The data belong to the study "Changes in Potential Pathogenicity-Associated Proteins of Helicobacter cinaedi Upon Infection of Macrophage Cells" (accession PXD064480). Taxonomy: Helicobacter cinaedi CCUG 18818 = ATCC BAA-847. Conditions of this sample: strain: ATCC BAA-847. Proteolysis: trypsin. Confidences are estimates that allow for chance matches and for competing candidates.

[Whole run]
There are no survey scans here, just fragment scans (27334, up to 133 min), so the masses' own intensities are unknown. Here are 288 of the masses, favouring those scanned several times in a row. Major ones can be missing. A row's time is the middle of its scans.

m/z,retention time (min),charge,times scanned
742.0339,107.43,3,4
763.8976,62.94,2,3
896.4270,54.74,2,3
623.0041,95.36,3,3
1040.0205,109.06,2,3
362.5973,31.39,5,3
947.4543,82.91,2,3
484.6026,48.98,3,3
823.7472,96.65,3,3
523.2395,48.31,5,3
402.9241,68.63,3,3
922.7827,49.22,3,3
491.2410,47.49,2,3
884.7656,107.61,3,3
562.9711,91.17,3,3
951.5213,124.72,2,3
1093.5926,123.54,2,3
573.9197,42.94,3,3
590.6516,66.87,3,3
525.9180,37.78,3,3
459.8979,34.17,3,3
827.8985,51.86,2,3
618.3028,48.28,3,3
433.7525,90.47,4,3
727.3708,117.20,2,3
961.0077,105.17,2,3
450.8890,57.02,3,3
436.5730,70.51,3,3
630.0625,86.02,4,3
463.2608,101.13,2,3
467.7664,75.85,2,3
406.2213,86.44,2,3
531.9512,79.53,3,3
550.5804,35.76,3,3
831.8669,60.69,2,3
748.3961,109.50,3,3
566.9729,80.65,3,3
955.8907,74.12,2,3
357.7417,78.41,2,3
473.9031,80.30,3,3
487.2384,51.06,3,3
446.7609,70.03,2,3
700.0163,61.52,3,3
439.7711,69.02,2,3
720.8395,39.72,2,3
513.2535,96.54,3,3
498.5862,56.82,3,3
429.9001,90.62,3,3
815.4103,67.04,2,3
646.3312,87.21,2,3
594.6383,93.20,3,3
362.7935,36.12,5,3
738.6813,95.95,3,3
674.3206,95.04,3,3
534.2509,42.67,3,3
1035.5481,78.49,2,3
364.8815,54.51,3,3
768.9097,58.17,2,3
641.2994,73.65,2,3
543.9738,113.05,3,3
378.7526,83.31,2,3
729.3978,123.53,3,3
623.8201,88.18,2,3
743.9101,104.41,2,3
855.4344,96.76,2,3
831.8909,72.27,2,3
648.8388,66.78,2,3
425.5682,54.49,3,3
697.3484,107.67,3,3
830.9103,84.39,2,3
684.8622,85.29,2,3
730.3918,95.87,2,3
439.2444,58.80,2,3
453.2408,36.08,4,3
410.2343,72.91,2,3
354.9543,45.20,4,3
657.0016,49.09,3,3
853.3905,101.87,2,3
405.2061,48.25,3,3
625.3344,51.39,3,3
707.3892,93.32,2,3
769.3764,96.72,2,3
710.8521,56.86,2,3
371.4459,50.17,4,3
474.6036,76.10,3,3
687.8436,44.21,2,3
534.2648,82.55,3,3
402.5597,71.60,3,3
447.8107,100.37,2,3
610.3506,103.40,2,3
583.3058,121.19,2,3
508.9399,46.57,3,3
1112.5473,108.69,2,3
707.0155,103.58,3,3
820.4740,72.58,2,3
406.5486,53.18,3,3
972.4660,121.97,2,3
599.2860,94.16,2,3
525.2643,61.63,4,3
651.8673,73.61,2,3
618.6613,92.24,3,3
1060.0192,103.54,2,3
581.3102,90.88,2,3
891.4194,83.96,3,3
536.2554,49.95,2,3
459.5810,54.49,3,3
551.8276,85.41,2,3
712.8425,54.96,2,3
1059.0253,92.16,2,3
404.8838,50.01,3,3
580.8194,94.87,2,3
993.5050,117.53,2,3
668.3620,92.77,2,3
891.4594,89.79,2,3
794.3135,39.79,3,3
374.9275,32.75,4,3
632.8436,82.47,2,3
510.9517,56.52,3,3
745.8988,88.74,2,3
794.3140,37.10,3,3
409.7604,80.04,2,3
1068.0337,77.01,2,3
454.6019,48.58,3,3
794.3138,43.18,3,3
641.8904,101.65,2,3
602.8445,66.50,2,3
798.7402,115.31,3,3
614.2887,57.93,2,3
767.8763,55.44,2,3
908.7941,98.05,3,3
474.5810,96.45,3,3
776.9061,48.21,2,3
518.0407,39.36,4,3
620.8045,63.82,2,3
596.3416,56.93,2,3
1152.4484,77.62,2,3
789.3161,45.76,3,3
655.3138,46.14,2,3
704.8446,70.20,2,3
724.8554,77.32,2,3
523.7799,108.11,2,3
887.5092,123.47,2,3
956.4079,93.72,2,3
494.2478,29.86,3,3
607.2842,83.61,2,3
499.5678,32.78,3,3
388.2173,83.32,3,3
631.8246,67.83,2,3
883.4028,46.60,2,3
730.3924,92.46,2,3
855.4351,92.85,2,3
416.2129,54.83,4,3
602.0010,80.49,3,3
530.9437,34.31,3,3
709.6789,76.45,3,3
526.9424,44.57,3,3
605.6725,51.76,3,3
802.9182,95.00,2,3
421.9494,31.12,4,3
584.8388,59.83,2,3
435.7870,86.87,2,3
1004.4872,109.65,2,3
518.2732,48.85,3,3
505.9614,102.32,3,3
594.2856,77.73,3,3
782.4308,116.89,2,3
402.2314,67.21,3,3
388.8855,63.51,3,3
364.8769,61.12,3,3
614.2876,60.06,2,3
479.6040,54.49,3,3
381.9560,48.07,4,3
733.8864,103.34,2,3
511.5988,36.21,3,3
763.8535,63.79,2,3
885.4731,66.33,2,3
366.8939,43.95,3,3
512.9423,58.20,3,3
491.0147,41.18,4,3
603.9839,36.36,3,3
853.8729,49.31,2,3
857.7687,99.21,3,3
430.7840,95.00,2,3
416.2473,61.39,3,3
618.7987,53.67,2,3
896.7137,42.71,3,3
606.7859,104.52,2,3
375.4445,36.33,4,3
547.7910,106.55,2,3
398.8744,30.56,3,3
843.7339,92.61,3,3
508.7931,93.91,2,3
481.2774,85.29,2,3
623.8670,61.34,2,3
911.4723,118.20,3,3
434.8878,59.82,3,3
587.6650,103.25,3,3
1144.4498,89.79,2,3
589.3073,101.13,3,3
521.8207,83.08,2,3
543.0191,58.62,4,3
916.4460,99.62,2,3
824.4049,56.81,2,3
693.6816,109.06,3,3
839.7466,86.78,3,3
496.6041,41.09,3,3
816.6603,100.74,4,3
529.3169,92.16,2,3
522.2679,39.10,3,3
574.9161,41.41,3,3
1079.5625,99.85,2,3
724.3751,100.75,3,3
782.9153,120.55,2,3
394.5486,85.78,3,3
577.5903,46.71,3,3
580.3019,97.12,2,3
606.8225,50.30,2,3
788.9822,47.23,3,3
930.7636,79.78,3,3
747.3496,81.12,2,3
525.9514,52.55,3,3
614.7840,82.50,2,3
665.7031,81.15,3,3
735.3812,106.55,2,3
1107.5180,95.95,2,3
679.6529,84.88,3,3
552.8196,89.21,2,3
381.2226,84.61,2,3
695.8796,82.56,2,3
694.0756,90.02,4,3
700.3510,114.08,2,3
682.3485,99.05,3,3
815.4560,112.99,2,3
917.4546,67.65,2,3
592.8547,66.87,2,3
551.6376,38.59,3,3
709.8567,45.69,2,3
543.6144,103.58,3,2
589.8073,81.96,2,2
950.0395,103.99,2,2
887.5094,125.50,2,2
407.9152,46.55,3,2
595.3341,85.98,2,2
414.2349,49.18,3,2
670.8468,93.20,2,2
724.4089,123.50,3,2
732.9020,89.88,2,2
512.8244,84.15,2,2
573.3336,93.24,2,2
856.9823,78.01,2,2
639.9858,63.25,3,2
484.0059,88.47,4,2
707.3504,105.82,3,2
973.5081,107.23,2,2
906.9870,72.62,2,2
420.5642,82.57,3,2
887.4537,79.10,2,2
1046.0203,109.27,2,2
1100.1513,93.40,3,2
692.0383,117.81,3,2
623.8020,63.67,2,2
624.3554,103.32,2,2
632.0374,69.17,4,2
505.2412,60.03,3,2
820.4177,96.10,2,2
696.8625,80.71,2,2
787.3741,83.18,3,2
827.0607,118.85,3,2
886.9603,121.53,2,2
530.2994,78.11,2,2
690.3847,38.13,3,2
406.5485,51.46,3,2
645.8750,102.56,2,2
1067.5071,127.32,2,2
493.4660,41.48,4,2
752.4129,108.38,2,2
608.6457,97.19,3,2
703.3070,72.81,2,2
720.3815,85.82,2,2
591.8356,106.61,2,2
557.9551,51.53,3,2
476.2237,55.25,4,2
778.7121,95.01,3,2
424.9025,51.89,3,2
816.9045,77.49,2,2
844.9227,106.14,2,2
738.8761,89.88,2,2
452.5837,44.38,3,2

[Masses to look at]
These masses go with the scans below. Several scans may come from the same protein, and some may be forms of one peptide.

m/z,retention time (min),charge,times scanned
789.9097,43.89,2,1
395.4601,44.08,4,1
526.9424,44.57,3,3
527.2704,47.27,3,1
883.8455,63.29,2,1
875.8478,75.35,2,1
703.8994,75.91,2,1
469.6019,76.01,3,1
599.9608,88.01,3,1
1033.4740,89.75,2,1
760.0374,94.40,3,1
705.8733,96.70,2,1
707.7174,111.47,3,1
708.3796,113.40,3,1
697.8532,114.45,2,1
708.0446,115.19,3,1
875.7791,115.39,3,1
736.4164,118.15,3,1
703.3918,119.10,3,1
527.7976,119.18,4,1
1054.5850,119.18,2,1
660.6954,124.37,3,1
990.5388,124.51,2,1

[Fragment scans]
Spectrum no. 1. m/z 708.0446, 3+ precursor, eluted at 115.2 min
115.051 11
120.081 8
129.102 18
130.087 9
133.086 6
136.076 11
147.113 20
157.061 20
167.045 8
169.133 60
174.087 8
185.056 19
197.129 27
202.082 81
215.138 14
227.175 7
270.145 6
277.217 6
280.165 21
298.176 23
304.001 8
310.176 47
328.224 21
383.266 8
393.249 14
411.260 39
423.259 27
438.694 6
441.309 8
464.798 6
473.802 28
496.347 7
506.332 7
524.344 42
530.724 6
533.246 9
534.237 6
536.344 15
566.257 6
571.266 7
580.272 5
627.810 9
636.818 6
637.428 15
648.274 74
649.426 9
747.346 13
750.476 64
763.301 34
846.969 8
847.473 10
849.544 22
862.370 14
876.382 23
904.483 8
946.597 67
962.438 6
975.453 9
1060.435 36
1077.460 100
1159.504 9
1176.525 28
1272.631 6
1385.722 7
Annotated peaks: {"120.081": "immonium F", "129.102": "y1-H2O", "130.087": "y1-NH3", "136.076": "immonium Y", "147.113": "y1", "169.133": "int. VP-CO", "174.087": "a2", "185.056": "b2-NH3", "197.129": "int. VP", "202.082": "b2", "215.138": "int. TL", "227.175": "int. LI", "280.165": "int. PVT-H2O", "298.176": "int. PVT", "310.176": "y2", "328.224": "int. TLI", "411.260": "int. PVTL", "423.259": "y3", "441.309": "int. TLII", "464.798": "y8-H2O++", "473.802": "y8++", "524.344": "int. PVTLI", "530.724": "b9-NH3++", "533.246": "int. N(deam)NRF", "536.344": "y4", "637.428": "int. PVTLII", "649.426": "y5", "750.476": "y6", "846.969": "y14++", "847.473": "y14++ iso1", "849.544": "y7", "904.483": "y15++", "946.597": "y8", "962.438": "b8", "1060.435": "b9-NH3", "1077.460": "b9", "1159.504": "b10-NH3", "1176.525": "b10"}
Peptide matches:
#1 SNLN(deam)NRFDDVPVTLIIYK	80%
#2 SNLNN(deam)RFDDVPVTLIIYK	20%
These differ only in where the modification sits.
Protein: Type VI secretion lipoprotein (HCBAA847_1600, A0AAI8MNL8)

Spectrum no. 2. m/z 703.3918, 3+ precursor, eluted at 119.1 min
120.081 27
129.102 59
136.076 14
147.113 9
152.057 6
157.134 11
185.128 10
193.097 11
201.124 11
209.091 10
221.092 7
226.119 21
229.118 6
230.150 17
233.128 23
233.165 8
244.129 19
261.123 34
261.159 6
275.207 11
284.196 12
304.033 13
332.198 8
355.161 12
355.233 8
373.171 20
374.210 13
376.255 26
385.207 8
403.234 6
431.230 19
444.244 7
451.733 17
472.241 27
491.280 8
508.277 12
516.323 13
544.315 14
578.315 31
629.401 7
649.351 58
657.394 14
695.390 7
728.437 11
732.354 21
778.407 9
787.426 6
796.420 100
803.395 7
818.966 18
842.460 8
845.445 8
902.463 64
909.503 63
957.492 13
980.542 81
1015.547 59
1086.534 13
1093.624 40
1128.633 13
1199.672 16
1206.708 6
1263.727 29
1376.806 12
Annotated peaks: {"120.081": "immonium F", "129.102": "y1-H2O", "136.076": "immonium Y", "147.113": "y1", "157.134": "int. LA-CO", "185.128": "int. LA", "201.124": "int. EV-CO", "226.119": "b2-H2O", "229.118": "int. EV", "230.150": "int. TK", "233.128": "int. PY-CO", "233.165": "int. LF-CO", "244.129": "b2", "261.123": "int. PY", "261.159": "int. LF", "275.207": "y2", "284.196": "int. IGL", "332.198": "int. ALF", "355.161": "b3-H2O", "355.233": "int. GLLA", "373.171": "b3", "374.210": "int. PYI", "376.255": "y3", "403.234": "int. ALFA", "431.230": "int. PYIG", "444.244": "a4", "451.733": "b8++", "472.241": "b4", "491.280": "y4", "508.277": "b9++", "544.315": "int. PYIGL", "578.315": "y5", "649.351": "y6", "657.394": "int. PYIGLL", "732.354": "b6", "778.407": "y7-H2O", "796.420": "y7", "818.966": "y15++", "845.445": "b7", "902.463": "b8", "909.503": "y8", "980.542": "y9", "1015.547": "b9", "1093.624": "y10", "1128.633": "b10", "1199.672": "b11", "1206.708": "y11", "1263.727": "y12", "1376.806": "y13"}
Peptide matches:
#1 DKEVPYIGLLALFASDTKK	99%
Protein: Type VI secretion lipoprotein (HCBAA847_1600, A0AAI8MNL8)

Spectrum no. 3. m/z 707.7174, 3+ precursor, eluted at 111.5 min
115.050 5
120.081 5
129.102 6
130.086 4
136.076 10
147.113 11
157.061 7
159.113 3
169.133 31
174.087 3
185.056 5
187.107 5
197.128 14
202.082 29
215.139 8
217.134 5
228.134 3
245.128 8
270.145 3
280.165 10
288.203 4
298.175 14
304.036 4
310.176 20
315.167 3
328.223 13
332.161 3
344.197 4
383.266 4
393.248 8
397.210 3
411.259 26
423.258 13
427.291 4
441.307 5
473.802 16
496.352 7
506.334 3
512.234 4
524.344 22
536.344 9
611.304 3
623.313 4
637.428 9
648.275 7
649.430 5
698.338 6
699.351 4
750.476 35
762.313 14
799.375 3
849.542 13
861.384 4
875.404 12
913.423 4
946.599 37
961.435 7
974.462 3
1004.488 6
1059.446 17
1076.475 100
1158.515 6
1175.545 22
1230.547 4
Annotated peaks: {"120.081": "immonium F", "129.102": "y1-H2O", "130.086": "y1-NH3", "136.076": "immonium Y", "147.113": "y1", "169.133": "int. VP-CO", "174.087": "a2", "185.056": "b2-NH3", "197.128": "int. VP", "202.082": "b2", "215.139": "int. TL", "228.134": "int. NL", "280.165": "int. PVT-H2O", "298.175": "int. PVT", "310.176": "y2", "315.167": "b3", "328.223": "int. TLI", "411.259": "int. PVTL", "423.258": "y3", "427.291": "int. VTLI", "441.307": "int. TLII", "473.802": "y8++", "524.344": "int. PVTLI", "536.344": "y4", "637.428": "int. PVTLII", "649.430": "y5", "699.351": "b6", "750.476": "y6", "849.542": "y7", "946.599": "y8", "1059.446": "b9-NH3", "1076.475": "b9", "1158.515": "b10-NH3", "1175.545": "b10"}
Peptide matches:
#1 SNLNNRFDDVPVTLIIYK	99%
Protein: Type VI secretion lipoprotein (HCBAA847_1600, A0AAI8MNL8)

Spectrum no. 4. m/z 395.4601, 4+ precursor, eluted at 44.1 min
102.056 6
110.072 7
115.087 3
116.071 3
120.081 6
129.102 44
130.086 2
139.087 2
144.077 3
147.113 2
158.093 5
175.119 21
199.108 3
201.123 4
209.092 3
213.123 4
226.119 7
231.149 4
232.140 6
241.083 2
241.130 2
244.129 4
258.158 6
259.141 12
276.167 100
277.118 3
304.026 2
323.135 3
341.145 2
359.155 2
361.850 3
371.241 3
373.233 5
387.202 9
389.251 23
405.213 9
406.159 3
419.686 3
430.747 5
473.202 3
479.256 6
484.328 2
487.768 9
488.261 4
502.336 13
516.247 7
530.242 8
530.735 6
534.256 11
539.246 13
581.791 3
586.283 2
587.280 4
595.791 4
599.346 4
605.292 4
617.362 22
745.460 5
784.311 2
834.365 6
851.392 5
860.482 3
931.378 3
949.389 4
Annotated peaks: {"102.056": "immonium E", "120.081": "immonium F", "158.093": "y1-NH3", "175.119": "y1", "244.129": "int. DK", "258.158": "b2-H2O", "259.141": "b2-NH3", "276.167": "b2", "277.118": "int. FE", "359.155": "int. DKD", "371.241": "y3-H2O", "373.233": "y6++", "387.202": "b3-H2O", "389.251": "y3", "405.213": "b3", "406.159": "int. FEE", "430.747": "y7++", "473.202": "int. NDKD", "479.256": "y8-NH3++", "484.328": "y4-H2O", "487.768": "y8++", "502.336": "y4", "516.247": "b4-H2O", "530.242": "b9-H2O++", "530.735": "b9-NH3++", "534.256": "b4", "539.246": "b9++", "587.280": "b5-H2O", "595.791": "b10++", "599.346": "y5-H2O", "605.292": "b5", "617.362": "y5", "745.460": "y6", "834.365": "b7", "860.482": "y7"}
Peptide matches:
#1 KFEEANDKDLITR	99%
Protein: Type VI secretion lipoprotein (HCBAA847_1600, A0AAI8MNL8)

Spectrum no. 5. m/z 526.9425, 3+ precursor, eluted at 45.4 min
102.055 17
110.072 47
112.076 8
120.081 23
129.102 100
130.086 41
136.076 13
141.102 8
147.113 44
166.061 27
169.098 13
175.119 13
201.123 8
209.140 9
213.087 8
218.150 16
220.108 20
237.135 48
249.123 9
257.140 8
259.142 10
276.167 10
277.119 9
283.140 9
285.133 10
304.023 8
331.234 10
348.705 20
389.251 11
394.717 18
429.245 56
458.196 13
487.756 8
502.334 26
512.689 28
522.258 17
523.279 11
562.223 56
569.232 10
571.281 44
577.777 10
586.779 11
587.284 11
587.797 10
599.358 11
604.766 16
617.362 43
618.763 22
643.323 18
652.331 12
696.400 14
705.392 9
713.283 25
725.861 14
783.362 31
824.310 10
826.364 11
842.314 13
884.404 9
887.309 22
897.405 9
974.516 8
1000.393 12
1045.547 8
Same neutral mass as scan 4, in a different charge state. The peaks in common include that scan's b2, y1, y3, y4 and y5.
Annotated peaks: {"102.055": "immonium E", "120.081": "immonium F", "175.119": "y1", "259.142": "b2-NH3", "276.167": "b2", "389.251": "y3", "502.334": "y4", "523.279": "y9++", "586.779": "b10-H2O++", "587.284": "b5-H2O", "587.797": "y10++", "599.358": "y5-H2O", "617.362": "y5", "643.323": "b11-H2O++", "652.331": "b11++", "725.861": "y12++", "974.516": "y8", "1045.547": "y9"}
Peptide matches:
#1 KFEEANDKDLITR	99%
Protein: Type VI secretion lipoprotein (HCBAA847_1600, A0AAI8MNL8)

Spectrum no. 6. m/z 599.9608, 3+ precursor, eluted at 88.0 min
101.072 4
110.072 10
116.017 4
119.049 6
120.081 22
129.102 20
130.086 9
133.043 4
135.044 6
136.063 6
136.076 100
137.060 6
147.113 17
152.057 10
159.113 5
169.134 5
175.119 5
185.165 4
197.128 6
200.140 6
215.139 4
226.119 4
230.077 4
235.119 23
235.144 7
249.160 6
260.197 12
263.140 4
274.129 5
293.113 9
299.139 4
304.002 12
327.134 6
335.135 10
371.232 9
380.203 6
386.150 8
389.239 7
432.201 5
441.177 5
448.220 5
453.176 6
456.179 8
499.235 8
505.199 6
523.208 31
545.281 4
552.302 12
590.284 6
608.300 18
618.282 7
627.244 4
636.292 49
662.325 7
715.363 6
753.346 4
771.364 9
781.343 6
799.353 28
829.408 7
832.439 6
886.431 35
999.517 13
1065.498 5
Annotated peaks: {"110.072": "immonium H", "129.102": "y1-H2O", "130.086": "y1-NH3", "133.043": "immonium C(cam)", "136.076": "immonium Y", "147.113": "y1", "226.119": "int. PGA", "235.119": "b2", "260.197": "y2", "274.129": "b3-H2O", "293.113": "int. YE", "299.139": "int. YY-CO", "327.134": "int. YY", "335.135": "int. GNY", "371.232": "y3-H2O", "386.150": "int. PGAC(cam)", "389.239": "y3", "441.177": "int. NYY", "448.220": "int. YLGN", "456.179": "int. YYE", "499.235": "int. PGAC(cam)L", "505.199": "b5-H2O", "523.208": "b5", "552.302": "y4", "608.300": "a6", "618.282": "b6-H2O", "636.292": "b6", "715.363": "y5", "771.364": "a7", "781.343": "b7-H2O", "799.353": "b7", "829.408": "y6", "886.431": "y7", "999.517": "y8", "1065.498": "b10-H2O"}
Peptide matches:
#1 HPGAC(cam)LYLGNYYEIK	99%
Protein: Beta-lactamase (HCBAA847_0354, A0AAI8QFH2)

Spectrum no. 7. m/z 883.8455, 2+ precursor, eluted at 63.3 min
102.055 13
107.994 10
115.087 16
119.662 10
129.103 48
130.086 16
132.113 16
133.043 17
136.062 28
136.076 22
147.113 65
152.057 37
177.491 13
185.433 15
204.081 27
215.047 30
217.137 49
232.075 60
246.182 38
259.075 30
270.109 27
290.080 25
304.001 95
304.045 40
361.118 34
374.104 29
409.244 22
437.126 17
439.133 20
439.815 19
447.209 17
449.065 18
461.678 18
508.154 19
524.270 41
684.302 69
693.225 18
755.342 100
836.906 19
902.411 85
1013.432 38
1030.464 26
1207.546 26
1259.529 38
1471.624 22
Annotated peaks: {"102.055": "immonium E", "129.103": "y1-H2O", "130.086": "y1-NH3", "133.043": "immonium C(cam)", "136.076": "immonium Y", "147.113": "y1", "204.081": "a2", "232.075": "b2", "246.182": "y2", "290.080": "int. C(cam)E", "361.118": "b3", "409.244": "y3", "508.154": "b4", "524.270": "y4", "684.302": "y5", "755.342": "y6", "902.411": "y7", "1013.432": "y8-NH3", "1030.464": "y8", "1259.529": "y10", "1471.624": "y12-CH4SO"}
Peptide matches:
#1 AC(cam)EM(ox)DNQFAC(cam)DYVK	99%
Protein: Beta-lactamase (HCBAA847_0354, A0AAI8QFH2)

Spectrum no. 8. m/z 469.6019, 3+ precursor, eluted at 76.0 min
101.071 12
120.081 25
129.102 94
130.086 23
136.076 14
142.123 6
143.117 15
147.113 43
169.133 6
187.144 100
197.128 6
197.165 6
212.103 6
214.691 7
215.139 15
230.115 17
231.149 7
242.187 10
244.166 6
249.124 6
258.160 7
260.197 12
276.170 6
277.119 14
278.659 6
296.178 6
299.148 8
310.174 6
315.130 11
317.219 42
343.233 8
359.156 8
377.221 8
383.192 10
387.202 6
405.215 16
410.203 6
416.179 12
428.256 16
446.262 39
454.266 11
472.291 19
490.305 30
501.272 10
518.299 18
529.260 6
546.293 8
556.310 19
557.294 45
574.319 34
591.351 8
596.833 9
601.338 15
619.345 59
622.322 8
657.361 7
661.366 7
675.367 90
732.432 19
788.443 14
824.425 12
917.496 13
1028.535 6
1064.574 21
Annotated peaks: {"101.071": "immonium Q", "120.081": "immonium F", "129.102": "y1-H2O", "130.086": "y1-NH3", "147.113": "y1", "187.144": "a2", "197.128": "b2-H2O", "212.103": "int. TQ-H2O", "215.139": "b2", "230.115": "int. TQ", "242.187": "y2-H2O", "249.124": "int. FE-CO", "260.197": "y2", "276.170": "int. KF", "277.119": "int. FE", "278.659": "y5-H2O++", "310.174": "b5++", "315.130": "int. QEG", "317.219": "y3", "343.233": "b3", "359.156": "int. TQE", "387.202": "int. KFE-H2O", "405.215": "int. KFE", "416.179": "int. TQEG", "428.256": "y4-H2O", "446.262": "y4", "472.291": "b4-H2O", "490.305": "b4", "518.299": "int. LKFE", "556.310": "y5-H2O", "557.294": "y5-NH3", "574.319": "y5", "591.351": "a5", "596.833": "y10++", "601.338": "b5-H2O", "619.345": "b5", "657.361": "y6-H2O", "675.367": "y6", "732.432": "b6", "788.443": "y7", "917.496": "y8", "1064.574": "y9"}
Peptide matches:
#1 TLKFEITQEGIK	99%
Protein: Type VI secretion lipoprotein (HCBAA847_1600, A0AAI8MNL8)

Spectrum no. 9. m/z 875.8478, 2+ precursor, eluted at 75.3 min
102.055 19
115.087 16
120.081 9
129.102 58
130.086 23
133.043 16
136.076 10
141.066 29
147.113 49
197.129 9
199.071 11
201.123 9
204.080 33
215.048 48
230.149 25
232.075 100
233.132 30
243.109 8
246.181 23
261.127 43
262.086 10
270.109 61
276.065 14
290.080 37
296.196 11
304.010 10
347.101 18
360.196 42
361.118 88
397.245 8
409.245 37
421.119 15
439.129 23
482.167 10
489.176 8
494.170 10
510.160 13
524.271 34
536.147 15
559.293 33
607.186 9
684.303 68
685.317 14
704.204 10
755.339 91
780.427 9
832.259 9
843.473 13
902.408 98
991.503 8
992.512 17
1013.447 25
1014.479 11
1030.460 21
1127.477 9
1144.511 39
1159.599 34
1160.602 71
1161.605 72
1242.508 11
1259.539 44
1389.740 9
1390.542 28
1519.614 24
Compared with scan 7, the neutral mass is about 16.00 Da lighter. Shared peaks include that scan's y2, y3, y4, y5, y6, y7, y8 and y10.
Annotated peaks: {"102.055": "immonium E", "120.081": "immonium F", "129.102": "y1-H2O", "130.086": "y1-NH3", "133.043": "immonium C(cam)", "136.076": "immonium Y", "147.113": "y1", "204.080": "a2", "232.075": "b2", "243.109": "int. NQ", "246.181": "y2", "262.086": "int. C(cam)E-CO", "276.065": "int. C(cam)D", "290.080": "int. C(cam)E", "347.101": "int. AC(cam)D", "361.118": "b3", "409.245": "y3", "421.119": "int. C(cam)EM", "439.129": "int. C(cam)DY", "489.176": "int. MDNQ", "494.170": "int. FAC(cam)D", "524.271": "y4", "536.147": "int. C(cam)EMD", "607.186": "b5", "684.303": "y5", "704.204": "b6-NH3", "755.339": "y6", "832.259": "b7-NH3", "902.408": "y7", "1013.447": "y8-NH3", "1030.460": "y8", "1127.477": "y9-NH3", "1144.511": "y9", "1242.508": "y10-NH3", "1259.539": "y10", "1519.614": "y12"}
Peptide matches:
#1 AC(cam)EMDNQFAC(cam)DYVK	99%
Protein: Beta-lactamase (HCBAA847_0354, A0AAI8QFH2)

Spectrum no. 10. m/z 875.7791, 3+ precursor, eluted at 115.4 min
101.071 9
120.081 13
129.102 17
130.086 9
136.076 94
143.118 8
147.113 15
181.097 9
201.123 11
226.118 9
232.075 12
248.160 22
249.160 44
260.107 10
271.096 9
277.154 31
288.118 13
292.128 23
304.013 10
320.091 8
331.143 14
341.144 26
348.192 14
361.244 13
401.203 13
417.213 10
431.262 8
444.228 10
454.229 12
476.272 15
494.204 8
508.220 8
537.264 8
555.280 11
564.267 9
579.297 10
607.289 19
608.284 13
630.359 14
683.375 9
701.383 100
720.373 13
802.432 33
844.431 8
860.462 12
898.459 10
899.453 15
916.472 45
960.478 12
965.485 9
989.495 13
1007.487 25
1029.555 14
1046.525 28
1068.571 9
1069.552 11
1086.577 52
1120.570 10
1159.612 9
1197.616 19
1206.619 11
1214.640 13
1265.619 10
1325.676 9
Annotated peaks: {"101.071": "immonium Q", "129.102": "y1-H2O", "130.086": "y1-NH3", "136.076": "immonium Y", "147.113": "y1", "201.123": "int. LS", "226.118": "int. PQ", "232.075": "int. AC(cam)", "248.160": "y2", "249.160": "a2", "260.107": "int. C(cam)V", "277.154": "b2", "288.118": "int. SAE", "292.128": "int. YQ", "331.143": "int. AC(cam)V", "341.144": "int. PQD", "348.192": "b3", "361.244": "y3", "401.203": "int. LSAE", "444.228": "int. AC(cam)VL", "454.229": "int. PQDL", "476.272": "y4", "494.204": "int. YAC(cam)V", "508.220": "b4", "555.280": "int. PQDLT", "579.297": "a5", "607.289": "b5", "683.375": "y6-H2O", "701.383": "y6", "720.373": "b6", "802.432": "y7", "898.459": "y8-H2O", "899.453": "y8-NH3", "916.472": "y8", "1007.487": "b9", "1029.555": "y9", "1068.571": "y10-H2O", "1069.552": "y10-NH3", "1086.577": "y10", "1120.570": "b10", "1197.616": "y11-NH3", "1214.640": "y11", "1265.619": "b11-H2O", "1325.676": "y12-NH3"}
Peptide matches:
#1 LYAC(cam)VLSAEIYQQGLNTPQDLTK	99%
Protein: Beta-lactamase (HCBAA847_0354, A0AAI8QFH2)

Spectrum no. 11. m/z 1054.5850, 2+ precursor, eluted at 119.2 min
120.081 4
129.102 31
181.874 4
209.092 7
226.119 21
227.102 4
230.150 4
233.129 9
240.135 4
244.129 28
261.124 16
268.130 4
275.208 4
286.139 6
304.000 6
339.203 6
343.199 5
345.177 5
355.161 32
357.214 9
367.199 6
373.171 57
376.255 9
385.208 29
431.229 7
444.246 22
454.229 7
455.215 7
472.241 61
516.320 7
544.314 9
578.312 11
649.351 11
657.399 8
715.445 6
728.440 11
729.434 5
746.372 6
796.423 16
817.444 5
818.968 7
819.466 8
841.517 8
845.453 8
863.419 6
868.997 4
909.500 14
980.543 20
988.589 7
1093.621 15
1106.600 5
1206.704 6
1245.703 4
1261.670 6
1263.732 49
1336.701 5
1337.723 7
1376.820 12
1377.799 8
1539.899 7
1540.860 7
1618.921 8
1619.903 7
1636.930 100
The same neutral mass as scan 2, in a different charge state and at about the same time. Shared peaks include scan 2's y7, y8, y9, y10, y11, y12, y13 and y15++.
Annotated peaks: {"120.081": "immonium F", "129.102": "y1-H2O", "226.119": "b2-H2O", "227.102": "b2-NH3", "230.150": "int. TK", "233.129": "int. PY-CO", "244.129": "b2", "261.124": "int. PY", "275.208": "y2", "339.203": "int. KEV-H2O", "345.177": "a3", "355.161": "b3-H2O", "357.214": "int. KEV", "373.171": "b3", "376.255": "y3", "431.229": "int. PYIG", "444.246": "a4", "454.229": "b4-H2O", "455.215": "b4-NH3", "472.241": "b4", "544.314": "int. PYIGL", "578.312": "y5", "649.351": "y6", "657.399": "int. PYIGLL", "796.423": "y7", "817.444": "a7", "818.968": "y15++", "819.466": "y15++ iso1", "845.453": "b7", "909.500": "y8", "980.543": "y9", "1093.621": "y10", "1206.704": "y11", "1245.703": "y12-H2O", "1263.732": "y12", "1376.820": "y13", "1539.899": "y14", "1618.921": "y15-H2O", "1619.903": "y15-NH3", "1636.930": "y15"}
Peptide matches:
#1 DKEVPYIGLLALFASDTKK	99%
Protein: Type VI secretion lipoprotein (HCBAA847_1600, A0AAI8MNL8)

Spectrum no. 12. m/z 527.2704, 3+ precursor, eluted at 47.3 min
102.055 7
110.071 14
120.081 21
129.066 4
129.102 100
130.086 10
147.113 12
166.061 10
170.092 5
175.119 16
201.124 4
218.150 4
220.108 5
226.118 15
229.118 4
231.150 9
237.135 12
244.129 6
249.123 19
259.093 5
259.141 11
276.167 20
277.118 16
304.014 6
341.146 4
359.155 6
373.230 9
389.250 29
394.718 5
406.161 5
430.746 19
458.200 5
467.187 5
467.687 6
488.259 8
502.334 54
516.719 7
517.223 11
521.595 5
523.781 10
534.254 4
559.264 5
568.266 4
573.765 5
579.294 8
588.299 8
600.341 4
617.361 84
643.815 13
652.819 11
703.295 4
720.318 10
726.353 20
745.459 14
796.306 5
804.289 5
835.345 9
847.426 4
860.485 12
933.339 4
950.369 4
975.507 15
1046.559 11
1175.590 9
Compared with scan 4, the neutral mass is about 0.98 Da heavier. The peaks in common include scan 4's y1, y3, y4, y5, y6, y6++, y7 and y7++. Shifted by that mass, divided by the ion's charge: scan 4's b7 to 835.345, y8++ to 488.259.
Annotated peaks: {"102.055": "immonium E", "120.081": "immonium F", "175.119": "y1", "201.124": "int. DL-CO", "229.118": "int. DL", "244.129": "int. DK", "249.123": "int. FE-CO", "259.093": "int. EE", "259.141": "b2-NH3", "276.167": "b2", "277.118": "int. FE", "359.155": "int. N(deam)DK", "373.230": "y6++", "389.250": "y3", "406.161": "int. FEE", "430.746": "y7++", "488.259": "y8++", "502.334": "y4", "517.223": "b4-NH3", "521.595": "p-NH3+++", "523.781": "y9++", "534.254": "b4", "579.294": "y10-H2O++", "588.299": "y10++", "600.341": "y5-NH3", "617.361": "y5", "643.815": "b11-H2O++", "652.819": "b11++", "703.295": "b6-NH3", "720.318": "b6", "726.353": "y12++", "745.459": "y6", "835.345": "b7", "860.485": "y7", "975.507": "y8", "1175.590": "y10"}
Peptide matches:
#1 KFEEAN(deam)DKDLITR	99%
Protein: Type VI secretion lipoprotein (HCBAA847_1600, A0AAI8MNL8)

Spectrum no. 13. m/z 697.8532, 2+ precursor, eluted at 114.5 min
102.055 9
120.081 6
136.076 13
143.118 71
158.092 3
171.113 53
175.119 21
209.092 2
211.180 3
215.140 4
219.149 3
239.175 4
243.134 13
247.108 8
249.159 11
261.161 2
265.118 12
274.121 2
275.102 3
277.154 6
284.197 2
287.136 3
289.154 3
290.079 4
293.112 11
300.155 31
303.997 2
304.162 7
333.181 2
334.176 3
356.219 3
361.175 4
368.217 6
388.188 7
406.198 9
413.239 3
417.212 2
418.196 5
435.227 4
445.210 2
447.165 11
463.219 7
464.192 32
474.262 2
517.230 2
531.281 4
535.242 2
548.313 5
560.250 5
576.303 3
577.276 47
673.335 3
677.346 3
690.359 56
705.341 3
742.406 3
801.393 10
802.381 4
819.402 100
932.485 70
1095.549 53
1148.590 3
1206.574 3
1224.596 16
Annotated peaks: {"102.055": "immonium E", "136.076": "immonium Y", "143.118": "a2", "158.092": "y1-NH3", "171.113": "b2", "175.119": "y1", "215.140": "int. LE-CO", "243.134": "int. LE", "249.159": "int. YL-CO", "265.118": "int. EY-CO", "274.121": "int. LC(cam)", "275.102": "int. EY-H2O", "277.154": "int. YL", "287.136": "y2-NH3", "290.079": "int. C(cam)E", "293.112": "int. EY", "300.155": "b3", "304.162": "y2", "356.219": "int. LEI", "388.188": "int. LEY-H2O", "406.198": "int. LEY", "445.210": "b4-H2O", "447.165": "y3-NH3", "463.219": "b4", "464.192": "y3", "535.242": "int. EYLE", "560.250": "y4-NH3", "576.303": "b5", "577.276": "y4", "673.335": "y5-NH3", "677.346": "a6", "690.359": "y5", "705.341": "b6", "801.393": "y6-H2O", "802.381": "y6-NH3", "819.402": "y6", "932.485": "y7", "1095.549": "y8", "1206.574": "y9-H2O", "1224.596": "y9"}
Peptide matches:
#1 GLEYLEILC(cam)ER	99%
Protein: Beta-lactamase (HCBAA847_0354, A0AAI8QFH2)

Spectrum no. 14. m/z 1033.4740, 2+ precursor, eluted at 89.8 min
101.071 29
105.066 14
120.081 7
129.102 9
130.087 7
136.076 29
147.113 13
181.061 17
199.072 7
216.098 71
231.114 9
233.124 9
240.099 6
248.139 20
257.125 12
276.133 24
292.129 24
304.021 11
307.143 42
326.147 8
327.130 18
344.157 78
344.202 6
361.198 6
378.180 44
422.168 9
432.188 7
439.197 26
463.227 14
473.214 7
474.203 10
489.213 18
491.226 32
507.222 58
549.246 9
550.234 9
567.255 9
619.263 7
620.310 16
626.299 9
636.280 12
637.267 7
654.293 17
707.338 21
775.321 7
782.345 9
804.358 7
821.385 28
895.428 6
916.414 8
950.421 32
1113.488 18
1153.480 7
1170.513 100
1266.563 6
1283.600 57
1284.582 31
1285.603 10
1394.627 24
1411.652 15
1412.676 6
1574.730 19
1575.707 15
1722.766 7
Annotated peaks: {"101.071": "immonium Q", "120.081": "immonium F", "129.102": "y1-H2O", "130.087": "y1-NH3", "136.076": "immonium Y", "147.113": "y1", "199.072": "b2-NH3", "216.098": "b2", "248.139": "int. QF-CO", "257.125": "int. QQ", "276.133": "int. QF", "292.129": "int. YQ", "307.143": "y2", "326.147": "b3-H2O", "327.130": "b3-NH3", "344.157": "b3", "378.180": "y3", "439.197": "int. QFY", "463.227": "a4", "473.214": "b4-H2O", "474.203": "b4-NH3", "489.213": "y4-H2O", "491.226": "b4", "507.222": "y4", "567.255": "int. QQFY", "620.310": "y5", "636.280": "b5-H2O", "637.267": "b5-NH3", "654.293": "b5", "707.338": "y6", "782.345": "b6", "804.358": "y7-NH3", "821.385": "y7", "895.428": "b7", "916.414": "y15-H2O++", "950.421": "y8", "1113.488": "y9", "1153.480": "y10-NH3", "1170.513": "y10", "1266.563": "y11-NH3", "1283.600": "y11", "1394.627": "y12-NH3", "1411.652": "y12", "1574.730": "y13"}
Peptide matches:
#1 SQQFYQLGYENSIEAC(cam)K at M+1	99%
Protein: Beta-lactamase (HCBAA847_0354, A0AAI8QFH2)

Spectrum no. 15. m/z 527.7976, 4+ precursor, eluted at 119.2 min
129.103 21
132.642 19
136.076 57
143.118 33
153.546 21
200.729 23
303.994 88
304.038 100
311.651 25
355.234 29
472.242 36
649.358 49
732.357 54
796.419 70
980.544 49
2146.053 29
Same neutral mass as scan 11, at another charge and at about the same time. Shared peaks include scan 11's b4, y6, y7 and y9.
Annotated peaks: {"129.103": "y1-H2O", "136.076": "immonium Y", "355.234": "int. GLLA", "472.242": "b4", "649.358": "y6", "732.357": "b6", "796.419": "y7", "980.544": "y9"}
Peptide matches:
#1 DKEVPYIGLLALFASDTKK	90%
Protein: Type VI secretion lipoprotein (HCBAA847_1600, A0AAI8MNL8)

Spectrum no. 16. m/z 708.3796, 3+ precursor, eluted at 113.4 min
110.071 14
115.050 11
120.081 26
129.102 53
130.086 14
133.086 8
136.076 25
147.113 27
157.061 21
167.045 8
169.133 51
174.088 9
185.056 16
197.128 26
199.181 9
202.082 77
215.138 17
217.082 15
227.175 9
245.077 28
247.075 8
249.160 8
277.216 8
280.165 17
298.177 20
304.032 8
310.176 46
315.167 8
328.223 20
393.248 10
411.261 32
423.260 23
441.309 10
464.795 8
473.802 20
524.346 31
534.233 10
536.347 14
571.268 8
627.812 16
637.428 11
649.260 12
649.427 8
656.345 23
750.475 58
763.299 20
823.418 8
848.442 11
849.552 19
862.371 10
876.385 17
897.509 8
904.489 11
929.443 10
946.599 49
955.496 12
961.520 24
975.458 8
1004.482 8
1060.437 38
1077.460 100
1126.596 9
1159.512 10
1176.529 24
Annotated peaks: {"120.081": "immonium F", "129.102": "y1-H2O", "130.086": "y1-NH3", "136.076": "immonium Y", "147.113": "y1", "169.133": "int. VP-CO", "174.088": "a2", "185.056": "b2-NH3", "197.128": "int. VP", "199.181": "int. LI-CO", "202.082": "b2", "215.138": "int. TL", "227.175": "int. LI", "280.165": "int. PVT-H2O", "298.177": "int. PVT", "310.176": "y2", "315.167": "b3", "328.223": "int. TLI", "411.261": "int. PVTL", "423.260": "y3", "441.309": "int. TLII", "464.795": "y8-H2O++", "473.802": "y8++", "524.346": "int. PVTLI", "534.233": "int. N(deam)RFD", "536.347": "y4", "637.428": "int. PVTLII", "649.427": "y5", "750.475": "y6", "849.552": "y7", "904.489": "y15++", "946.599": "y8", "1060.437": "b9-NH3", "1077.460": "b9", "1159.512": "b10-NH3", "1176.529": "b10"}
Peptide matches:
#1 SNLNN(deam)RFDDVPVTLIIYK at M+1	55%
#2 SNLN(deam)NRFDDVPVTLIIYK at M+1	35%
Protein: Type VI secretion lipoprotein (HCBAA847_1600, A0AAI8MNL8)

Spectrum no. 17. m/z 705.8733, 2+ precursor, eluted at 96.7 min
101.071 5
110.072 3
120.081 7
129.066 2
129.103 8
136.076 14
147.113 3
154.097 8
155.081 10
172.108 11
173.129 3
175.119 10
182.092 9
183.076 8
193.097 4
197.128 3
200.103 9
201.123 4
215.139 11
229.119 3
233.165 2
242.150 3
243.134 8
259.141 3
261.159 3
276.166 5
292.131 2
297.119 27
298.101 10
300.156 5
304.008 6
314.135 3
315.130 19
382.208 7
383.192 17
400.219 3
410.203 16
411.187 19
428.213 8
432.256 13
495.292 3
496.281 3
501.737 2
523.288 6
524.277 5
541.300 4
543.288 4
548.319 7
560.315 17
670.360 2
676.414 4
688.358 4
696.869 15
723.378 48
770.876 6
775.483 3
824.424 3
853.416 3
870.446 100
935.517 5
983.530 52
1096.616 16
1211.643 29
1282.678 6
Annotated peaks: {"101.071": "a1", "120.081": "immonium F", "136.076": "immonium Y", "172.108": "a2", "173.129": "int. VT-CO", "175.119": "y1", "182.092": "b2-H2O", "183.076": "b2-NH3", "200.103": "b2", "201.123": "int. VT", "229.119": "int. DL", "233.165": "int. LF-CO", "259.141": "y2-NH3", "261.159": "int. LF", "276.166": "y2", "292.131": "int. YQ", "297.119": "b3-H2O", "298.101": "b3-NH3", "315.130": "b3", "400.219": "a4", "410.203": "b4-H2O", "411.187": "b4-NH3", "428.213": "b4", "432.256": "y4", "523.288": "b5-H2O", "541.300": "b5", "543.288": "y5-NH3", "560.315": "y5", "670.360": "b6-H2O", "696.869": "p-H2O++", "723.378": "y6", "853.416": "y7-NH3", "870.446": "y7", "983.530": "y8", "1096.616": "y9", "1211.643": "y10", "1282.678": "y11"}
Peptide matches:
#1 QADLLFYQGVTR	99%
Protein: Beta-lactamase (HCBAA847_0354, A0AAI8QFH2)
Likely interfering peptide: EIGYIPTDYEC(cam)VKPIYR (3+, m/z 706.02): b2 243.134, b3 300.156, y4 548.319, y5 676.414, y6 775.483, y7 935.517

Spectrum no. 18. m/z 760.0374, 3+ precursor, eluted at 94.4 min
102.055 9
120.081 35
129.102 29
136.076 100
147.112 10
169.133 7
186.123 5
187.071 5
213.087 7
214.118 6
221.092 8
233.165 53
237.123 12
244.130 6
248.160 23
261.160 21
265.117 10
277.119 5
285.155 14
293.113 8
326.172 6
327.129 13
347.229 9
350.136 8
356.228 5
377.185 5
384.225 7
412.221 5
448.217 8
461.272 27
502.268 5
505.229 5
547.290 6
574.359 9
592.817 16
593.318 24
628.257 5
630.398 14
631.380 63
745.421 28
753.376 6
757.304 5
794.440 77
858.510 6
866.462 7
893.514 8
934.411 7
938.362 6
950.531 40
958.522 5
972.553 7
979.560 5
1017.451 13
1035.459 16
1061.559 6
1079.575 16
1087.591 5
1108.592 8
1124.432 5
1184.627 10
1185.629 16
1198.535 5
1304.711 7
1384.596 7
Annotated peaks: no ion series assigned
Peptide matches: unknown

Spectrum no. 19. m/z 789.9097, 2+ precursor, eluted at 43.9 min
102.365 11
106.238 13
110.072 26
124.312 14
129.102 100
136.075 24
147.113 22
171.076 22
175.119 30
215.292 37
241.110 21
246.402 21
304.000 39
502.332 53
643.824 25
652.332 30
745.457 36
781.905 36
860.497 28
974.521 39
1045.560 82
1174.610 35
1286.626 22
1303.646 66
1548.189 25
The same neutral mass as scan 5, in a different charge state. Recurring here: scan 5's b11++, y1, y4, y8 and y9.
Annotated peaks: {"175.119": "y1", "502.332": "y4", "643.824": "b11-NH3++", "652.332": "b11++", "745.457": "y6", "860.497": "y7", "974.521": "y8", "1045.560": "y9", "1174.610": "y10", "1286.626": "b11-NH3", "1303.646": "b11"}
Peptide matches:
#1 KFEEANDKDLITR	99%
Protein: Type VI secretion lipoprotein (HCBAA847_1600, A0AAI8MNL8)

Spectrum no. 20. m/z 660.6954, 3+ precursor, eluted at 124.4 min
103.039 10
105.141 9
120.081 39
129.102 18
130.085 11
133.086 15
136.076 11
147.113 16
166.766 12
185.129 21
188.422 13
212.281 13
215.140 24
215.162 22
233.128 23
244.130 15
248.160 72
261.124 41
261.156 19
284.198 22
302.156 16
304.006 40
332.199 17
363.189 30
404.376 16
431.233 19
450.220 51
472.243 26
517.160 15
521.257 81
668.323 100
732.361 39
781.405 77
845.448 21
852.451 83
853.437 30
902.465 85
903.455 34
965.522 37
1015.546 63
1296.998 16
Against scan 2, this peptide measures about 128.09 Da lighter. The peaks in common include that scan's b2, b4, b6, b7, b8, b9 and y1. Moved by the same mass: scan 2's y3 to 248.160 (y2 here), y4 to 363.189 (y3 here), y5 to 450.220 (y4 here), y6 to 521.257 (y5 here), y7 to 668.323 (y6 here).
Annotated peaks: {"120.081": "immonium F", "129.102": "y1-H2O", "130.085": "y1-NH3", "136.076": "immonium Y", "147.113": "y1", "185.129": "int. LA", "233.128": "int. PY-CO", "244.130": "b2", "248.160": "y2", "261.124": "int. PY", "284.198": "int. IGL", "332.199": "int. ALF", "363.189": "y3", "431.233": "int. PYIG", "450.220": "y4", "472.243": "b4", "521.257": "y5", "668.323": "y6", "732.361": "b6", "781.405": "y7", "845.448": "b7", "852.451": "y8", "902.465": "b8", "965.522": "y9", "1015.546": "b9"}
Peptide matches:
#1 DKEVPYIGLLALFASDTK	99%
Protein: Type VI secretion lipoprotein (HCBAA847_1600, A0AAI8MNL8)

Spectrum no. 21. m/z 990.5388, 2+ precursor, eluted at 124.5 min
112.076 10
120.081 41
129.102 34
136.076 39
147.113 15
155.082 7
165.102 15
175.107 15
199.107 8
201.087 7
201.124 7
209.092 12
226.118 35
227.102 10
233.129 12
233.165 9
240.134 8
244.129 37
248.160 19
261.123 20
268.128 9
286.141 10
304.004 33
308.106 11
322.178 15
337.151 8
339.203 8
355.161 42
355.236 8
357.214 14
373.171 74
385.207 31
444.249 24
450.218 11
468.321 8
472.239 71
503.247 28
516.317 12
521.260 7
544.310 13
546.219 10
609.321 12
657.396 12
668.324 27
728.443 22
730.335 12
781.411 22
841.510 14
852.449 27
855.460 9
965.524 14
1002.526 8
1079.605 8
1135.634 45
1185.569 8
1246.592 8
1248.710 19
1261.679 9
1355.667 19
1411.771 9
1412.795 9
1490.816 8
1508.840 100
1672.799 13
The same neutral mass as scan 20, in a different charge state and at about the same time. The peaks in common include scan 20's y1, y2, y4, y5, y6, y7, y8 and y9.
Annotated peaks: {"120.081": "immonium F", "129.102": "y1-H2O", "136.076": "immonium Y", "147.113": "y1", "226.118": "b2-H2O", "227.102": "b2-NH3", "233.129": "int. PY-CO", "244.129": "b2", "248.160": "y2", "261.123": "int. PY", "339.203": "int. KEV-H2O", "355.161": "b3-H2O", "355.236": "int. GLLA", "357.214": "int. KEV", "373.171": "b3", "450.218": "y4", "472.239": "b4", "503.247": "y5-H2O", "521.260": "y5", "544.310": "int. PYIGL", "657.396": "int. PYIGLL", "668.324": "y6", "781.411": "y7", "852.449": "y8", "965.524": "y9", "1135.634": "y11", "1248.710": "y12", "1411.771": "y13", "1490.816": "y14-H2O", "1508.840": "y14"}
Peptide matches:
#1 DKEVPYIGLLALFASDTK	99%
Protein: Type VI secretion lipoprotein (HCBAA847_1600, A0AAI8MNL8)

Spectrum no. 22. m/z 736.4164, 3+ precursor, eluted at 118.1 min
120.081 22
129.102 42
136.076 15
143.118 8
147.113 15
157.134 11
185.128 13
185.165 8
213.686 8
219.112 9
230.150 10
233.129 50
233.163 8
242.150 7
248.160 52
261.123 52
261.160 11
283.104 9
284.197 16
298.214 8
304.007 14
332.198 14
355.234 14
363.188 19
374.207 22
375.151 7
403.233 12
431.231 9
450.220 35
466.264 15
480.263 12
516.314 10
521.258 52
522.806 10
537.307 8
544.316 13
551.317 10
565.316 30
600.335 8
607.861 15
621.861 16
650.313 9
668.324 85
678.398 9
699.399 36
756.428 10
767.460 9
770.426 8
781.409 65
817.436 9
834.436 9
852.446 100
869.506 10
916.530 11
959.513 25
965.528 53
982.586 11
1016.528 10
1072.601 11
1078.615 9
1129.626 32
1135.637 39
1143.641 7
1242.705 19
Relative to scan 20, this peptide measures about 227.16 Da heavier. Recurring here: that scan's y2, y3, y4, y5, y6, y7, y8 and y9. Moved by the same mass: that scan's b4 to 699.399 (b6 here), b6 to 959.513 (b8 here), b7 to 1072.601 (b9 here), b8 to 1129.626 (b10 here), b9 to 1242.705 (b11 here).
Annotated peaks: {"120.081": "immonium F", "129.102": "y1-H2O", "136.076": "immonium Y", "147.113": "y1", "157.134": "int. LA-CO", "185.128": "int. LA", "219.112": "int. FA", "230.150": "y2-H2O", "233.129": "int. PY-CO", "233.163": "int. LF-CO", "248.160": "y2", "261.123": "int. PY", "261.160": "int. LF", "284.197": "int. IGL", "298.214": "int. LLA", "332.198": "int. ALF", "355.234": "int. GLLA", "363.188": "y3", "374.207": "int. PYI", "375.151": "int. ASDT", "403.233": "int. ALFA", "431.231": "int. PYIG", "450.220": "y4", "480.263": "b8++", "521.258": "y5", "544.316": "int. PYIGL", "565.316": "b10++", "600.335": "b5", "621.861": "b11++", "650.313": "y6-H2O", "668.324": "y6", "678.398": "b12++", "699.399": "b6", "781.409": "y7", "834.436": "y8-H2O", "852.446": "y8", "959.513": "b8", "965.528": "y9", "1072.601": "b9", "1078.615": "y10", "1129.626": "b10", "1135.637": "y11", "1242.705": "b11"}
Peptide matches:
#1 VKDKEVPYIGLLALFASDTK	99%
Protein: Type VI secretion lipoprotein (HCBAA847_1600, A0AAI8MNL8)

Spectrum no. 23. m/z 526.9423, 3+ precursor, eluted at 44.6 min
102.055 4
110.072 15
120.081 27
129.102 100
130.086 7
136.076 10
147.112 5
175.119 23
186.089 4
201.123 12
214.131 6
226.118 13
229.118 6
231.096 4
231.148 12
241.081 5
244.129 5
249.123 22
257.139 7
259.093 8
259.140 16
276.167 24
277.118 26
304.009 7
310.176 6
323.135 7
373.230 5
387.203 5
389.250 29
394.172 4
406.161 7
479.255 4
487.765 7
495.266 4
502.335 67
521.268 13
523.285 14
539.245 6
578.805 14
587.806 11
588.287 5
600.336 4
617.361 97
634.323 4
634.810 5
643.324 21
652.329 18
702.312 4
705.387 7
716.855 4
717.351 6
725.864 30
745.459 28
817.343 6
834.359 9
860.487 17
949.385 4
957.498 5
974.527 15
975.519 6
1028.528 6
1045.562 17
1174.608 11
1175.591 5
Same neutral mass as scan 19, in a different charge state. The peaks in common include that scan's b11++, y1, y4, y6, y7, y8, y9 and y10.
Annotated peaks: {"102.055": "immonium E", "120.081": "immonium F", "175.119": "y1", "186.089": "int. AN", "201.123": "int. DL-CO", "229.118": "int. DL", "231.096": "int. EE-CO", "241.081": "int. EE-H2O", "244.129": "int. DK", "249.123": "int. FE-CO", "259.093": "int. EE", "259.140": "b2-NH3", "276.167": "b2", "277.118": "int. FE", "373.230": "y6++", "387.203": "b3-H2O", "389.250": "y3", "406.161": "int. FEE", "479.255": "y8-NH3++", "487.765": "y8++", "502.335": "y4", "521.268": "p-NH3+++", "523.285": "y9++", "539.245": "b9++", "578.805": "y10-H2O++", "587.806": "y10++", "600.336": "y5-NH3", "617.361": "y5", "643.324": "b11-H2O++", "652.329": "b11++", "702.312": "b6-NH3", "716.855": "y12-H2O++", "717.351": "y12-NH3++", "725.864": "y12++", "745.459": "y6", "817.343": "b7-NH3", "834.359": "b7", "860.487": "y7", "957.498": "y8-NH3", "974.527": "y8", "1028.528": "y9-NH3", "1045.562": "y9", "1174.608": "y10"}
Peptide matches:
#1 KFEEANDKDLITR	99%
Protein: Type VI secretion lipoprotein (HCBAA847_1600, A0AAI8MNL8)

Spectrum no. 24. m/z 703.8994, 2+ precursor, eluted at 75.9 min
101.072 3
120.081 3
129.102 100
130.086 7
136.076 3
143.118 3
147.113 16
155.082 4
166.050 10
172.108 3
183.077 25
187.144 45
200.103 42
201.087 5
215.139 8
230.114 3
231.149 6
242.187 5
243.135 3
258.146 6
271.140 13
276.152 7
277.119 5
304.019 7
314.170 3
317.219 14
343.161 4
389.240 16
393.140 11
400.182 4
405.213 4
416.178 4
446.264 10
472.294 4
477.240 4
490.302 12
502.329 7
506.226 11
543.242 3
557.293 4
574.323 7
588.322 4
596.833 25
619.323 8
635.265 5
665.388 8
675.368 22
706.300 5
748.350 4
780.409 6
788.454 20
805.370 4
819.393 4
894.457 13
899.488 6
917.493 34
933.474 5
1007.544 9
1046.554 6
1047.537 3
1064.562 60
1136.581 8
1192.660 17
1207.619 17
Same neutral mass as scan 8, in a different charge state and at about the same time. Shared peaks include that scan's y3, y4, y5, y6, y7, y8, y9 and y10++.
Annotated peaks: {"101.072": "immonium Q", "120.081": "immonium F", "129.102": "y1-H2O", "130.086": "y1-NH3", "147.113": "y1", "187.144": "a2", "215.139": "b2", "230.114": "int. TQ", "242.187": "y2-H2O", "243.135": "int. EI", "277.119": "int. FE", "317.219": "y3", "405.213": "int. KFE", "416.178": "int. TQEG", "446.264": "y4", "472.294": "b4-H2O", "490.302": "b4", "557.293": "y5-NH3", "574.323": "y5", "588.322": "y10-NH3++", "596.833": "y10++", "675.368": "y6", "788.454": "y7", "899.488": "y8-H2O", "917.493": "y8", "1046.554": "y9-H2O", "1047.537": "y9-NH3", "1064.562": "y9", "1192.660": "y10"}
Peptide matches:
#1 TLKFEITQEGIK	99%
Protein: Type VI secretion lipoprotein (HCBAA847_1600, A0AAI8MNL8)
Likely interfering peptide: AQAEINDYIIEK (2+, m/z 703.86): b2 200.103, b3 271.140, y3 389.240, b4 400.182, y5 665.388, y6 780.409, y7 894.457, y8 1007.544, y9 1136.581, y10 1207.619

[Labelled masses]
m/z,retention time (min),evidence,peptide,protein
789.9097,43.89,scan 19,KFEEANDKDLITR,Type VI secretion lipoprotein (A0AAI8MNL8)
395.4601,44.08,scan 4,KFEEANDKDLITR,Type VI secretion lipoprotein (A0AAI8MNL8)
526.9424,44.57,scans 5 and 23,KFEEANDKDLITR,Type VI secretion lipoprotein (A0AAI8MNL8)
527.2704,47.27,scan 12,KFEEAN(deam)DKDLITR,Type VI secretion lipoprotein (A0AAI8MNL8)
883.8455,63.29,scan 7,AC(cam)EM(ox)DNQFAC(cam)DYVK,Beta-lactamase (A0AAI8QFH2)
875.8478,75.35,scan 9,AC(cam)EMDNQFAC(cam)DYVK,Beta-lactamase (A0AAI8QFH2)
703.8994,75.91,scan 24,TLKFEITQEGIK,Type VI secretion lipoprotein (A0AAI8MNL8)
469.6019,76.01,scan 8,TLKFEITQEGIK,Type VI secretion lipoprotein (A0AAI8MNL8)
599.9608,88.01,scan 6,HPGAC(cam)LYLGNYYEIK,Beta-lactamase (A0AAI8QFH2)
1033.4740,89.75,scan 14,SQQFYQLGYENSIEAC(cam)K at M+1,Beta-lactamase (A0AAI8QFH2)
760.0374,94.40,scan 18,unassigned,-
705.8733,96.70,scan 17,QADLLFYQGVTR,Beta-lactamase (A0AAI8QFH2)
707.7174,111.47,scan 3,SNLNNRFDDVPVTLIIYK,Type VI secretion lipoprotein (A0AAI8MNL8)
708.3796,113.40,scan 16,SNLNN(deam)RFDDVPVTLIIYK at M+1 (uncertain),Type VI secretion lipoprotein (A0AAI8MNL8)
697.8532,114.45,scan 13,GLEYLEILC(cam)ER,Beta-lactamase (A0AAI8QFH2)
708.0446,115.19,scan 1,SNLN(deam)NRFDDVPVTLIIYK (site uncertain),Type VI secretion lipoprotein (A0AAI8MNL8)
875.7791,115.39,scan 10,LYAC(cam)VLSAEIYQQGLNTPQDLTK,Beta-lactamase (A0AAI8QFH2)
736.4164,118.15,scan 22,VKDKEVPYIGLLALFASDTK,Type VI secretion lipoprotein (A0AAI8MNL8)
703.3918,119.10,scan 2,DKEVPYIGLLALFASDTKK,Type VI secretion lipoprotein (A0AAI8MNL8)
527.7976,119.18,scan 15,DKEVPYIGLLALFASDTKK,Type VI secretion lipoprotein (A0AAI8MNL8)
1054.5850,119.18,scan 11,DKEVPYIGLLALFASDTKK,Type VI secretion lipoprotein (A0AAI8MNL8)
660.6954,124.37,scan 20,DKEVPYIGLLALFASDTK,Type VI secretion lipoprotein (A0AAI8MNL8)
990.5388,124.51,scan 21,DKEVPYIGLLALFASDTK,Type VI secretion lipoprotein (A0AAI8MNL8)

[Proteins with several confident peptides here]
- Scans 1, 2, 3, 4, 5, 8, 11, 12, 15, 16, 19, 20, 21, 22, 23 and 24: 6 peptides of Type VI secretion lipoprotein (HCBAA847_1600, A0AAI8MNL8). These scans cover residues 31-48, 54-66, 94-114 and 137-148 of its 151 residues.
- Scans 6, 7, 9, 10, 13, 14 and 17: 6 peptides of Beta-lactamase (HCBAA847_0354, A0AAI8QFH2). These scans cover residues 41-52, 72-86, 100-116, 143-153, 199-221 and 229-242 of its 245 residues.